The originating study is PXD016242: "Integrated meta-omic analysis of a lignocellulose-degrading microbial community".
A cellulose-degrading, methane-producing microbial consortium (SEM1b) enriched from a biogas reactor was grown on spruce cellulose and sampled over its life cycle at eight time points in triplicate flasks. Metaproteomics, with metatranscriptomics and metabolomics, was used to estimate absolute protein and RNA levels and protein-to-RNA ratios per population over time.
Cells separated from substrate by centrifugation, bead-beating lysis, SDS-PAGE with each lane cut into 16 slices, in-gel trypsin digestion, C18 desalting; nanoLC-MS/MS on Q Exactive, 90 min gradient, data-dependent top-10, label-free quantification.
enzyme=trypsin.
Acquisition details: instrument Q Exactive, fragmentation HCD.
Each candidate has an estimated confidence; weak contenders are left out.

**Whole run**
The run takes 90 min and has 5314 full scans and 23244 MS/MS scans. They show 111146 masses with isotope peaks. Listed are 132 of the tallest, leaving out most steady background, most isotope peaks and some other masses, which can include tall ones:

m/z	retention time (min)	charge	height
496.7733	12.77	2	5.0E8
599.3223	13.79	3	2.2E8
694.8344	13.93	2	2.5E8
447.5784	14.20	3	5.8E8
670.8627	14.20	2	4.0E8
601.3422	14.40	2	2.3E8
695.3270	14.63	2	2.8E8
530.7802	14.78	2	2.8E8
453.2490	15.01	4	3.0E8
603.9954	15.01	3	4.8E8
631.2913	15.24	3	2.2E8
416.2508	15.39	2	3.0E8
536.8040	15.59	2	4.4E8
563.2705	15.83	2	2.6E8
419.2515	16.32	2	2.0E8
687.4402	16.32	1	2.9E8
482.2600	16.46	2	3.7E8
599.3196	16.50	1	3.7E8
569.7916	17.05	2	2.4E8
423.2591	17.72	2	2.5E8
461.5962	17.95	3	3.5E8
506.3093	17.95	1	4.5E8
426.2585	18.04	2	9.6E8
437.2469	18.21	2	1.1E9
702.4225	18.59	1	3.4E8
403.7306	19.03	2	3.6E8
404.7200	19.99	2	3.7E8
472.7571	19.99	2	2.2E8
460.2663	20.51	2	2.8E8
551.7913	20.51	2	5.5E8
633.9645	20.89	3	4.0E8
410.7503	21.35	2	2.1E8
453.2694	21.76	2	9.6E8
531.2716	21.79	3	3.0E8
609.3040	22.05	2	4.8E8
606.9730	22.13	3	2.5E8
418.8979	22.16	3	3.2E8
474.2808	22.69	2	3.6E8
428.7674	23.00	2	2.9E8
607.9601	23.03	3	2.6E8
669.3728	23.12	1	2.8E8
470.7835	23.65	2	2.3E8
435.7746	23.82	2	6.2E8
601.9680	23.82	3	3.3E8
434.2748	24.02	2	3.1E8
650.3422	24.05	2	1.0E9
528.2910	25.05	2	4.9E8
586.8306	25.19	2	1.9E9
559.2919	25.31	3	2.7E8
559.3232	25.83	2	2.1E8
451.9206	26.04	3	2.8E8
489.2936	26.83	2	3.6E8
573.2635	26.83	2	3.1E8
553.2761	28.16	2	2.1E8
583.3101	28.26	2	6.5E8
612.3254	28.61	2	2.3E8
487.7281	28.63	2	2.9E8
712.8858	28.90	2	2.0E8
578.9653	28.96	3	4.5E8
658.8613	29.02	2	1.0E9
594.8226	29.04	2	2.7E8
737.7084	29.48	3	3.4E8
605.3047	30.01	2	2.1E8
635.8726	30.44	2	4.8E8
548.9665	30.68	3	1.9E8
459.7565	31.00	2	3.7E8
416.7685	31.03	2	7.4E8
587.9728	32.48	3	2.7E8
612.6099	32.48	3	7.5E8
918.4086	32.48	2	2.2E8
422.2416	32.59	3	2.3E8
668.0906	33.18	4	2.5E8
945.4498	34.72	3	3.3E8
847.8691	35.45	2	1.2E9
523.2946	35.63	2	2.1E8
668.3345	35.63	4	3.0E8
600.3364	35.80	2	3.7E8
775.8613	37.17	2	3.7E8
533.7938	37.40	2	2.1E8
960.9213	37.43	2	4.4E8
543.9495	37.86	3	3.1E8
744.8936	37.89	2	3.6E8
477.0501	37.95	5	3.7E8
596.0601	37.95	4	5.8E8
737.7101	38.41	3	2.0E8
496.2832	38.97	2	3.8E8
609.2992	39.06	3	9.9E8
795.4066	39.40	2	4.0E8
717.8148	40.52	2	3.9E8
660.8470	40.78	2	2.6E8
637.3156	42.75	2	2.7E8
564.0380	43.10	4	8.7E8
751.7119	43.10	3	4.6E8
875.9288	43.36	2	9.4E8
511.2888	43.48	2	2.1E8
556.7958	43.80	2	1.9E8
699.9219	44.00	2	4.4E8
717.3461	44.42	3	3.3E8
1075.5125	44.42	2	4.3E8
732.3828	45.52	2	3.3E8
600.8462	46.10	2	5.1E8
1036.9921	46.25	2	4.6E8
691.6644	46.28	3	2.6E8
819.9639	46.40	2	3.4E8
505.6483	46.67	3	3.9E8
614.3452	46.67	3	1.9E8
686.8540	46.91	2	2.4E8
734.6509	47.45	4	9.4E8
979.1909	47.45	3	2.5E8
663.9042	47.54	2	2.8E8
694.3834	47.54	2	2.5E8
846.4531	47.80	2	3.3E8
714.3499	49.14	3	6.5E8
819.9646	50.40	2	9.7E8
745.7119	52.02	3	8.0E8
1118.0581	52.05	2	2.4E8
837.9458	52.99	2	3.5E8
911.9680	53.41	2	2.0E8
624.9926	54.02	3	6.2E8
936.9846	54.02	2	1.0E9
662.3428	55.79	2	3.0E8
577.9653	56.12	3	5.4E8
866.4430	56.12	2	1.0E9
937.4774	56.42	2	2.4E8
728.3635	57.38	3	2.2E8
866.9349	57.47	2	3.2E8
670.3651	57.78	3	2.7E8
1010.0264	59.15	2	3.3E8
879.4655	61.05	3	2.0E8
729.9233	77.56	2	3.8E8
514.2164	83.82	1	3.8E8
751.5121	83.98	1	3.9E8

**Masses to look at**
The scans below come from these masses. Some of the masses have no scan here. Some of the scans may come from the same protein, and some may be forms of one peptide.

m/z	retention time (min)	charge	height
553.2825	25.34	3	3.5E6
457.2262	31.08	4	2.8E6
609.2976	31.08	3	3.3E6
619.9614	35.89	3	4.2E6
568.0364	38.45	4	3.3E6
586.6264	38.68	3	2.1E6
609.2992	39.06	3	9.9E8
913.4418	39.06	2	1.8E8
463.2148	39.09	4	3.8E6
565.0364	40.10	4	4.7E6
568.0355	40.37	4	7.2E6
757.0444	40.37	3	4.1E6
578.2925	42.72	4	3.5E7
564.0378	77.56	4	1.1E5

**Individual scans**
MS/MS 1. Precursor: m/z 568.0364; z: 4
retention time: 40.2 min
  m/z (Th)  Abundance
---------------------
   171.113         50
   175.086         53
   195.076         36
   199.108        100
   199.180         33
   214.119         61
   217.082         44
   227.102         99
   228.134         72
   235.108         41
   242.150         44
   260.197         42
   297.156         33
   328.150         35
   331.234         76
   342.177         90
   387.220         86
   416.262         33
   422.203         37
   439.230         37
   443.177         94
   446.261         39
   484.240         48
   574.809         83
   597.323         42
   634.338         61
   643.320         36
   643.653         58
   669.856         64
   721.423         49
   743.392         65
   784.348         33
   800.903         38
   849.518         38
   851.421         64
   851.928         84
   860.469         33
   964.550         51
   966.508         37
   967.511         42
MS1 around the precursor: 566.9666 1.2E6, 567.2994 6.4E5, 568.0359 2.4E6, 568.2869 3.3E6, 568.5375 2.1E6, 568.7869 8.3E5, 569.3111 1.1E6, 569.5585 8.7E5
Explained peaks:
PE-CO internal: 199.11
PE internal: 227.10
PETD internal: 443.18
b4: 342.18
y14^2+ iso1: 851.93
y9-H2O^2+: 574.81
y3: 331.23
b3: 228.13
y12^2+: 743.39
y11^2+: 669.86
y14^2+: 851.42
y10^2+: 634.34
VN internal: 214.12
y16^3+ iso1: 643.65
y8: 964.55
y6: 721.42
TD internal: 217.08
y2: 260.20
y4: 446.26
y7: 849.52
y13^2+: 800.90
b5: 439.23
b5-NH3: 422.20
y16^3+: 643.32
PET internal: 328.15
y7-H2O^2+: 416.26
b8: 784.35
Peptide call: AGVNPETDFATW[Oxidation]DKFKDALK
Confidence: 0.75
Could also be: none of these (0.25)
From: Extracellular solute-binding protein family 1 (Cthe_1020, A3DE73, Acetivibrio thermocellus), if the peptide is right

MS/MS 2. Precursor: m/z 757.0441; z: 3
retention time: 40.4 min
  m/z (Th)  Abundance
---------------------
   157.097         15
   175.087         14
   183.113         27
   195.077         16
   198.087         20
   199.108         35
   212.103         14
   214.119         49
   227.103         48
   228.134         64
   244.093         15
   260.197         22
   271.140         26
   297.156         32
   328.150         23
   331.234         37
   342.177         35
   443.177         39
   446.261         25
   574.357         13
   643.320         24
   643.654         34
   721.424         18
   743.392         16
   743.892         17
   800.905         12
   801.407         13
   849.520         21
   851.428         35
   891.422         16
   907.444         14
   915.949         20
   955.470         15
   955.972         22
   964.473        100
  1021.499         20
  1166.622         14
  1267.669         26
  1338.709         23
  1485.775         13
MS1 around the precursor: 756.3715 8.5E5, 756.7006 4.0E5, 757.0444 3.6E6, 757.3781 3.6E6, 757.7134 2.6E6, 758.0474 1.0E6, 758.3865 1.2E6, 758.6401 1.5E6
Explained peaks:
y16^2+: 964.47
b3: 228.13
VN internal: 214.12
PE internal: 227.10
PETD internal: 443.18
y3: 331.23
PE-CO internal: 199.11
y14^2+: 851.43
b4: 342.18
GVN internal: 271.14
y10: 1267.67
y4: 446.26
y11: 1338.71
PET internal: 328.15
y16-H2O^2+ iso1: 955.97
y2: 260.20
y7: 849.52
y17^2+: 1021.50
y15^2+: 915.95
y6: 721.42
y12^2+ iso1: 743.89
y12^2+: 743.39
GV internal: 157.10
y16-H2O^2+: 955.47
NP internal: 212.10
y9: 1166.62
y15-NH3^2+: 907.44
y12: 1485.78
y13^2+ iso1: 801.41
y5: 574.36
y13^2+: 800.91
Peptide call: AGVNPETDFATW[Oxidation]DKFKDALK
Confidence: 0.75
Could also be: none of these (0.25)
From: Extracellular solute-binding protein family 1 (Cthe_1020, A3DE73, Acetivibrio thermocellus), if the peptide is right

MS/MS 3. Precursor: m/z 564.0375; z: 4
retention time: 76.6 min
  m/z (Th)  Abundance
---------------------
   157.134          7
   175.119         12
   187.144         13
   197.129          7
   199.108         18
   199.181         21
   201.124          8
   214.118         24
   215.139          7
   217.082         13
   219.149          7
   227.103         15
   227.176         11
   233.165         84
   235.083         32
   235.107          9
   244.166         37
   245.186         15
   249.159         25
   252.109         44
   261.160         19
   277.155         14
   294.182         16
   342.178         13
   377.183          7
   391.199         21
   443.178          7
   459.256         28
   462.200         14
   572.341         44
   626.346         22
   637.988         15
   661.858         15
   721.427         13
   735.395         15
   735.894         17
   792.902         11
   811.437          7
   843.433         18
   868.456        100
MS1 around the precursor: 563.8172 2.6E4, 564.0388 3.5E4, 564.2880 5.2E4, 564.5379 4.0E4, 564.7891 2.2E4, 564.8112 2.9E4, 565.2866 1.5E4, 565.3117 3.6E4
Explained peaks:
y10^2+: 626.35
y14^2+: 843.43
y12^2+ iso1: 735.89
y11^2+: 661.86
y16^3+: 637.99
y12^2+: 735.40
y6: 721.43
b4: 342.18
y13^2+: 792.90
Peptide call: AGVNPETDFATWDKFKDALK
Confidence: 0.90
Could also be: n/a
From: Extracellular solute-binding protein family 1 (Cthe_1020, A3DE73, Acetivibrio thermocellus)

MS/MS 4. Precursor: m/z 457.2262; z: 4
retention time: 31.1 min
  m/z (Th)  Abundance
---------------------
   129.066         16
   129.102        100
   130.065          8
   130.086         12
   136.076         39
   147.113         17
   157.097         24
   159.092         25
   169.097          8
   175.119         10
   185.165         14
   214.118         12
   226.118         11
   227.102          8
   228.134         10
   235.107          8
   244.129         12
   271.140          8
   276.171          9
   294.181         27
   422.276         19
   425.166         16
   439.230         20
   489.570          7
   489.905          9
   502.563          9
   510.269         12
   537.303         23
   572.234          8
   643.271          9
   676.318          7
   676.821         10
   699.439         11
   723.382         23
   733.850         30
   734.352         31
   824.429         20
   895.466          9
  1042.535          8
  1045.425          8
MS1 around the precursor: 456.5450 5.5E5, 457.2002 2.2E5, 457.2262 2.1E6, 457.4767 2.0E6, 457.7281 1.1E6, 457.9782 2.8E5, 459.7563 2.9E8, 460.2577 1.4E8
Explained peaks:
y1-H2O: 129.10
y12-H2O^2+ iso1: 734.35
y12-H2O^2+: 733.85
y2: 294.18
immonium W: 159.09
GV internal: 157.10
y4: 537.30
y5: 723.38
y6: 824.43
b5: 439.23
y3: 422.28
y1: 147.11
b2: 129.07
y1-NH3: 130.09
VN internal: 214.12
DK internal: 244.13
b3: 228.13
y7: 895.47
y2-H2O: 276.17
PE internal: 227.10
y8: 1042.54
GVN internal: 271.14
Peptide call: AGVNPETDFATWDKFK
Confidence: 0.99
Could also be: n/a
From: Extracellular solute-binding protein family 1 (Cthe_1020, A3DE73, Acetivibrio thermocellus)

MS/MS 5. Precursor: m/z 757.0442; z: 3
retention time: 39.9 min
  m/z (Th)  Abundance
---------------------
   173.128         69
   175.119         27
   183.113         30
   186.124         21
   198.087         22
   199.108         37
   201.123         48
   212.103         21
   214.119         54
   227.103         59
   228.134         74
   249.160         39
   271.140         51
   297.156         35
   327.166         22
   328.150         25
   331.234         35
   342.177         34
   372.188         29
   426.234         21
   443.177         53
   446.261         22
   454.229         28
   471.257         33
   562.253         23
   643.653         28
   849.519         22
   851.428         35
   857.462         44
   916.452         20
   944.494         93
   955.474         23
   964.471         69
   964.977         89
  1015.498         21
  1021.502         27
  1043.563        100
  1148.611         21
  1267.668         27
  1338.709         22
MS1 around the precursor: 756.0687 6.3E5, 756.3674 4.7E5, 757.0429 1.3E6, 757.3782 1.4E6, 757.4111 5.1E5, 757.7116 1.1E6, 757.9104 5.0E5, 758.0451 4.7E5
Explained peaks:
y16^2+ iso1: 964.98
b3: 228.13
y16^2+: 964.47
PETD internal: 443.18
GVN internal: 271.14
y3: 331.23
y14^2+: 851.43
b4: 342.18
y17^2+: 1021.50
y10: 1267.67
PET internal: 328.15
y16-H2O^2+: 955.47
y4: 446.26
y11: 1338.71
y7: 849.52
y9-H2O: 1148.61
Peptide call: AGVNPETDFATW[Oxidation]DKFKDALK
Confidence: 0.40
Could also be: none of these (0.60)
From: Extracellular solute-binding protein family 1 (Cthe_1020, A3DE73, Acetivibrio thermocellus), if the peptide is right

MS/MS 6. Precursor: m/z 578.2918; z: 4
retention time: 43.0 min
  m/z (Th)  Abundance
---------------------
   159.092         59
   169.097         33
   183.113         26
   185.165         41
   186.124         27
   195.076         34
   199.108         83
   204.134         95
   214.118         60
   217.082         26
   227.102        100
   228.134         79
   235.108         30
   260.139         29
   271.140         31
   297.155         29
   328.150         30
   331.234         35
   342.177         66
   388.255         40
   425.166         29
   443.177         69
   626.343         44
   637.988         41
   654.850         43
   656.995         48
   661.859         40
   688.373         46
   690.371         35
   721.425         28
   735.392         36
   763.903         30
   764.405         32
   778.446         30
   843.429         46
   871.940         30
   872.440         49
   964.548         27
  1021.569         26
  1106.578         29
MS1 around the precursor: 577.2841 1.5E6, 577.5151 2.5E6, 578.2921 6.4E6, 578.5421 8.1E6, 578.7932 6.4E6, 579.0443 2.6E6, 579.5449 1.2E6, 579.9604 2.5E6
Explained peaks:
y1: 204.13
b3: 228.13
PETD internal: 443.18
b4: 342.18
immonium W: 159.09
y14^2+ iso1: 872.44
y16^3+: 657.00
y10^2+: 654.85
y3: 388.26
y11^2+: 690.37
y12^2+ iso1: 764.41
GVN internal: 271.14
y12^2+: 763.90
y14^2+: 871.94
y6: 778.45
PET internal: 328.15
y1-H2O: 186.12
y8: 1021.57
Peptide call: AGVNPETDFATWDKFKDALK[Carbamidomethyl]
Confidence: 0.10
Could also be: AGVNPETDFATWDK[Carbamidomethyl]FKDALK (0.10); AGVNPETDFATWDKFK[Carbamidomethyl]DALK (0.10); none of these (0.70)
From: Extracellular solute-binding protein family 1 (Cthe_1020, A3DE73, Acetivibrio thermocellus), if the peptide is right

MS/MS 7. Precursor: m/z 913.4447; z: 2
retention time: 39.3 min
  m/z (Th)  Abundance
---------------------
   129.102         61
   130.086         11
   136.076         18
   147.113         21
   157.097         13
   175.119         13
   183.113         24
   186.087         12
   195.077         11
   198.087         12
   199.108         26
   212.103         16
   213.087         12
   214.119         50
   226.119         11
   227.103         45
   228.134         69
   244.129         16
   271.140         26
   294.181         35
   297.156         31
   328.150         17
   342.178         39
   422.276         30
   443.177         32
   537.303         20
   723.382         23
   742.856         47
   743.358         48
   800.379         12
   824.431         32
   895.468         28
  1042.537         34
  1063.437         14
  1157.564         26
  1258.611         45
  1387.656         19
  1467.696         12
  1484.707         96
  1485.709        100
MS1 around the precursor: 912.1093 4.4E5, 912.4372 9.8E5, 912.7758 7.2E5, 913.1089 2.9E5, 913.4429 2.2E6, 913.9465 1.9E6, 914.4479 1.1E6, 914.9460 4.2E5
The same neutral mass as scan 4, in a different charge state, but 8 min later. Shared peaks include scan 4's y1, y2, y3, y4, y5, y6, y7 and y8.
Explained peaks:
y12 iso1: 1485.71
y12: 1484.71
b3: 228.13
y1-H2O: 129.10
VN internal: 214.12
y12^2+ iso1: 743.36
y12^2+: 742.86
PE internal: 227.10
y10: 1258.61
b4: 342.18
y2: 294.18
y8: 1042.54
y6: 824.43
PETD internal: 443.18
y3: 422.28
y7: 895.47
GVN internal: 271.14
PE-CO internal: 199.11
y9: 1157.56
y5: 723.38
y1: 147.11
y4: 537.30
y11: 1387.66
PET internal: 328.15
NP internal: 212.10
DK internal: 244.13
GV internal: 157.10
y1-NH3: 130.09
Peptide call: AGVNPETDFATWDKFK
Confidence: 0.99
Could also be: n/a
From: Extracellular solute-binding protein family 1 (Cthe_1020, A3DE73, Acetivibrio thermocellus)

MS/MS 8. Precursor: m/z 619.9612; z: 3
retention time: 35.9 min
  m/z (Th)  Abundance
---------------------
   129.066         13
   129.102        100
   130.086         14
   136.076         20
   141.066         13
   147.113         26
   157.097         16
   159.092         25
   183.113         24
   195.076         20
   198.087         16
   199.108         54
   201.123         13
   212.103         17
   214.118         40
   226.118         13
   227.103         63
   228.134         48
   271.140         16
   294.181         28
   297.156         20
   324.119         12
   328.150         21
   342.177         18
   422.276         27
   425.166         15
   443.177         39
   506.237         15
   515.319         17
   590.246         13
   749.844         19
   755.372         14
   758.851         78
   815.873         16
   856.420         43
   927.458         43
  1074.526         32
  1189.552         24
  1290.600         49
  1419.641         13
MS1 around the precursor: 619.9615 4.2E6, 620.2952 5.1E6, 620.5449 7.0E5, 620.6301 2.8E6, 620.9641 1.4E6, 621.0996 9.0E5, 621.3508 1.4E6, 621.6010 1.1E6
Against scan 4, this peptide measures about 31.99 Da heavier. Shared peaks include scan 4's b2, b3, y1, y2 and y3. Shifted by that mass: that scan's y5 to 755.37, y6 to 856.42, y7 to 927.46, y8 to 1074.53.
Explained peaks:
y1-H2O: 129.10
y12^2+: 758.85
PE internal: 227.10
PE-CO internal: 199.11
y10: 1290.60
b3: 228.13
y6: 856.42
y7: 927.46
VN internal: 214.12
PETD internal: 443.18
y8: 1074.53
y2: 294.18
y3: 422.28
y1: 147.11
immonium W: 159.09
y9: 1189.55
PET internal: 328.15
y12-H2O^2+: 749.84
b4: 342.18
NP internal: 212.10
GVN internal: 271.14
GV internal: 157.10
y13^2+: 815.87
y5: 755.37
y1-NH3: 130.09
y11: 1419.64
PETDF internal: 590.25
b2: 129.07
Peptide call: AGVNPETDFATW[Dioxidation]DKFK
Confidence: 0.90
Could also be: n/a
From: Extracellular solute-binding protein family 1 (Cthe_1020, A3DE73, Acetivibrio thermocellus)

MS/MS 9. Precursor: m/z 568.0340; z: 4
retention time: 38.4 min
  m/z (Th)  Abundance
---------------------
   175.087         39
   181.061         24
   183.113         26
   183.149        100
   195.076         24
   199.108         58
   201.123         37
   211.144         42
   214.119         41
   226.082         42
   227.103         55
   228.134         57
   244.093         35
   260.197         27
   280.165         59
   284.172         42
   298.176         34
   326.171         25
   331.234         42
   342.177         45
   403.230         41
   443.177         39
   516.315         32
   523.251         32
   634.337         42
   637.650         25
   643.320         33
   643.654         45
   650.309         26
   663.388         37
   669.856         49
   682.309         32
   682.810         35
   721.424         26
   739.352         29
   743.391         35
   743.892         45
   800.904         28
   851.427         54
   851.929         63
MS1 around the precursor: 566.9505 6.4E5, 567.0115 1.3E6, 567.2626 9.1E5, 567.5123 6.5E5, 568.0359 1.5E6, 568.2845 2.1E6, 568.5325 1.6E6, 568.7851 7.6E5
Against scan 3, this peptide measures about 15.99 Da heavier. The peaks in common include that scan's b4 and y6. Shifted by that mass, divided by the ion's charge: that scan's y10^2+ to 634.34, y11^2+ to 669.86, y12^2+ to 743.39, y13^2+ to 800.90, y14^2+ to 851.43.
Explained peaks:
y14^2+ iso1: 851.93
b3: 228.13
y14^2+: 851.43
y11^2+: 669.86
b4: 342.18
y12^2+ iso1: 743.89
y16^3+ iso1: 643.65
y3: 331.23
y10^2+: 634.34
PETD internal: 443.18
y12^2+: 743.39
y16^3+: 643.32
y13^2+: 800.90
y2: 260.20
y6: 721.42
Peptide call: AGVNPETDFATW[Oxidation]DKFKDALK
Confidence: 0.70
Could also be: none of these (0.30)
From: Extracellular solute-binding protein family 1 (Cthe_1020, A3DE73, Acetivibrio thermocellus), if the peptide is right

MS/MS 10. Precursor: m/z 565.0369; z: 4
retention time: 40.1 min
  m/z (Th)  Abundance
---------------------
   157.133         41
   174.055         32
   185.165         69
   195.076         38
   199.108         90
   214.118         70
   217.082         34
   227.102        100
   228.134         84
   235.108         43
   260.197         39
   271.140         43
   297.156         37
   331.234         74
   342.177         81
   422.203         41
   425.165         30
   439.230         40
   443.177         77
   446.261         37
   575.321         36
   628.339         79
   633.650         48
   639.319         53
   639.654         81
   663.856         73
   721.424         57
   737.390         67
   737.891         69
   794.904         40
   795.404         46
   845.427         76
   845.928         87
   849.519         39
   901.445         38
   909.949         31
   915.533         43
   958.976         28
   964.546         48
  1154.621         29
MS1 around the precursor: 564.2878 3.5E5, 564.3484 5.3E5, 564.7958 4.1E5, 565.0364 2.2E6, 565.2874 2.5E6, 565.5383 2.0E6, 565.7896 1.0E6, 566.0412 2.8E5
Against scan 3, the neutral mass is about 4.00 Da heavier. Recurring here: that scan's b4 and y6. Moved by the same mass, divided by the ion's charge: that scan's y10^2+ to 628.34, y11^2+ to 663.86, y12^2+ to 737.39, y13^2+ to 794.90, y14^2+ to 845.43.
Explained peaks:
PE internal: 227.10
PE-CO internal: 199.11
y14^2+ iso1: 845.93
b3: 228.13
b4: 342.18
y16^3+ iso1: 639.65
y10^2+: 628.34
PETD internal: 443.18
y14^2+: 845.43
y3: 331.23
y11^2+: 663.86
VN internal: 214.12
y12^2+ iso1: 737.89
y12^2+: 737.39
y6: 721.42
y16^3+: 639.32
y8: 964.55
y13^2+ iso1: 795.40
GVN internal: 271.14
b5-NH3: 422.20
b5: 439.23
y13^2+: 794.90
y2: 260.20
y7: 849.52
y4: 446.26
TD internal: 217.08
y15^2+: 909.95
y9: 1154.62
Peptide call: AGVNPETDFATW[Trp->Kynurenin]DKFKDALK
Confidence: 0.90
Could also be: n/a
From: Extracellular solute-binding protein family 1 (Cthe_1020, A3DE73, Acetivibrio thermocellus)

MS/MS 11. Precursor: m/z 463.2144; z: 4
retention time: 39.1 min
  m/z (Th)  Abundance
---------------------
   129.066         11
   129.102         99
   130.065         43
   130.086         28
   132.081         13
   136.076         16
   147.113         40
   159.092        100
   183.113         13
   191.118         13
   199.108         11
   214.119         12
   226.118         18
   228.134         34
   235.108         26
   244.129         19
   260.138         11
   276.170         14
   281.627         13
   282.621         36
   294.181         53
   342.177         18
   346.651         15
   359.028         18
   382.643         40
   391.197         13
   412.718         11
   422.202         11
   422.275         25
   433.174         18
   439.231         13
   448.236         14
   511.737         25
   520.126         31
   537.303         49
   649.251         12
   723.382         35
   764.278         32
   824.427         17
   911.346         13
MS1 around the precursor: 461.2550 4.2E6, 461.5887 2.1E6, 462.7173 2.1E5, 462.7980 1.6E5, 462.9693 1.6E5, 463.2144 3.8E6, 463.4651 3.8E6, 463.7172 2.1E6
Against scan 4, this peptide measures about 23.95 Da heavier. Recurring here: scan 4's b3, b5, y1, y2, y3, y4, y5 and y6.
Explained peaks:
immonium W: 159.09
y1-H2O: 129.10
y2: 294.18
y4: 537.30
y1: 147.11
y5: 723.38
b3: 228.13
y1-NH3: 130.09
y3: 422.28
DK internal: 244.13
b4: 342.18
y6: 824.43
y2-H2O: 276.17
y7^2+: 448.24
b5: 439.23
DKF internal: 391.20
VN internal: 214.12
y6^2+: 412.72
b2: 129.07
b5-NH3: 422.20
Peptide call: AGVNPETDFATWDKFK with an aluminium ion in place of three protons (+23.958 Da); the site is not settled
Confidence: 0.90
Could also be: n/a
From: Extracellular solute-binding protein family 1 (Cthe_1020, A3DE73, Acetivibrio thermocellus)

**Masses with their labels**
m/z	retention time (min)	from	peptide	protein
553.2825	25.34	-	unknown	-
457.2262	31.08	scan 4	AGVNPETDFATWDKFK	Extracellular solute-binding protein family 1 (A3DE73)
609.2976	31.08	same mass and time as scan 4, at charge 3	AGVNPETDFATWDKFK	Extracellular solute-binding protein family 1 (A3DE73)
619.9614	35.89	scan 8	AGVNPETDFATW[Dioxidation]DKFK	Extracellular solute-binding protein family 1 (A3DE73)
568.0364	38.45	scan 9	AGVNPETDFATW[Oxidation]DKFKDALK (uncertain)	Extracellular solute-binding protein family 1 (A3DE73), if the peptide is right
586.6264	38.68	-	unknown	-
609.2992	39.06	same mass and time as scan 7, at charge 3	AGVNPETDFATWDKFK	Extracellular solute-binding protein family 1 (A3DE73)
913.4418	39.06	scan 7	AGVNPETDFATWDKFK	Extracellular solute-binding protein family 1 (A3DE73)
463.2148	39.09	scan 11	AGVNPETDFATWDKFK with an aluminium ion in place of three protons (+23.958 Da) (unlocalised)	Extracellular solute-binding protein family 1 (A3DE73)
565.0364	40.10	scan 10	AGVNPETDFATW[Trp->Kynurenin]DKFKDALK	Extracellular solute-binding protein family 1 (A3DE73)
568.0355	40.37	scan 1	AGVNPETDFATW[Oxidation]DKFKDALK (uncertain)	Extracellular solute-binding protein family 1 (A3DE73), if the peptide is right
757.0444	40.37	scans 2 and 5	AGVNPETDFATW[Oxidation]DKFKDALK (uncertain)	Extracellular solute-binding protein family 1 (A3DE73), if the peptide is right
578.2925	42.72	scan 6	AGVNPETDFATWDKFKDALK[Carbamidomethyl] (only a guess)	Extracellular solute-binding protein family 1 (A3DE73), if the peptide is right
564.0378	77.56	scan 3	AGVNPETDFATWDKFKDALK	Extracellular solute-binding protein family 1 (A3DE73)

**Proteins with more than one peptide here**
- Scans 3, 4, 7, 8, 10 and 11: 2 peptides of Extracellular solute-binding protein family 1 (Cthe_1020, A3DE73, Acetivibrio thermocellus). These scans cover residues 177-196 of its 459 residues. Scans 1, 2, 5, 6 and 9 may belong here too.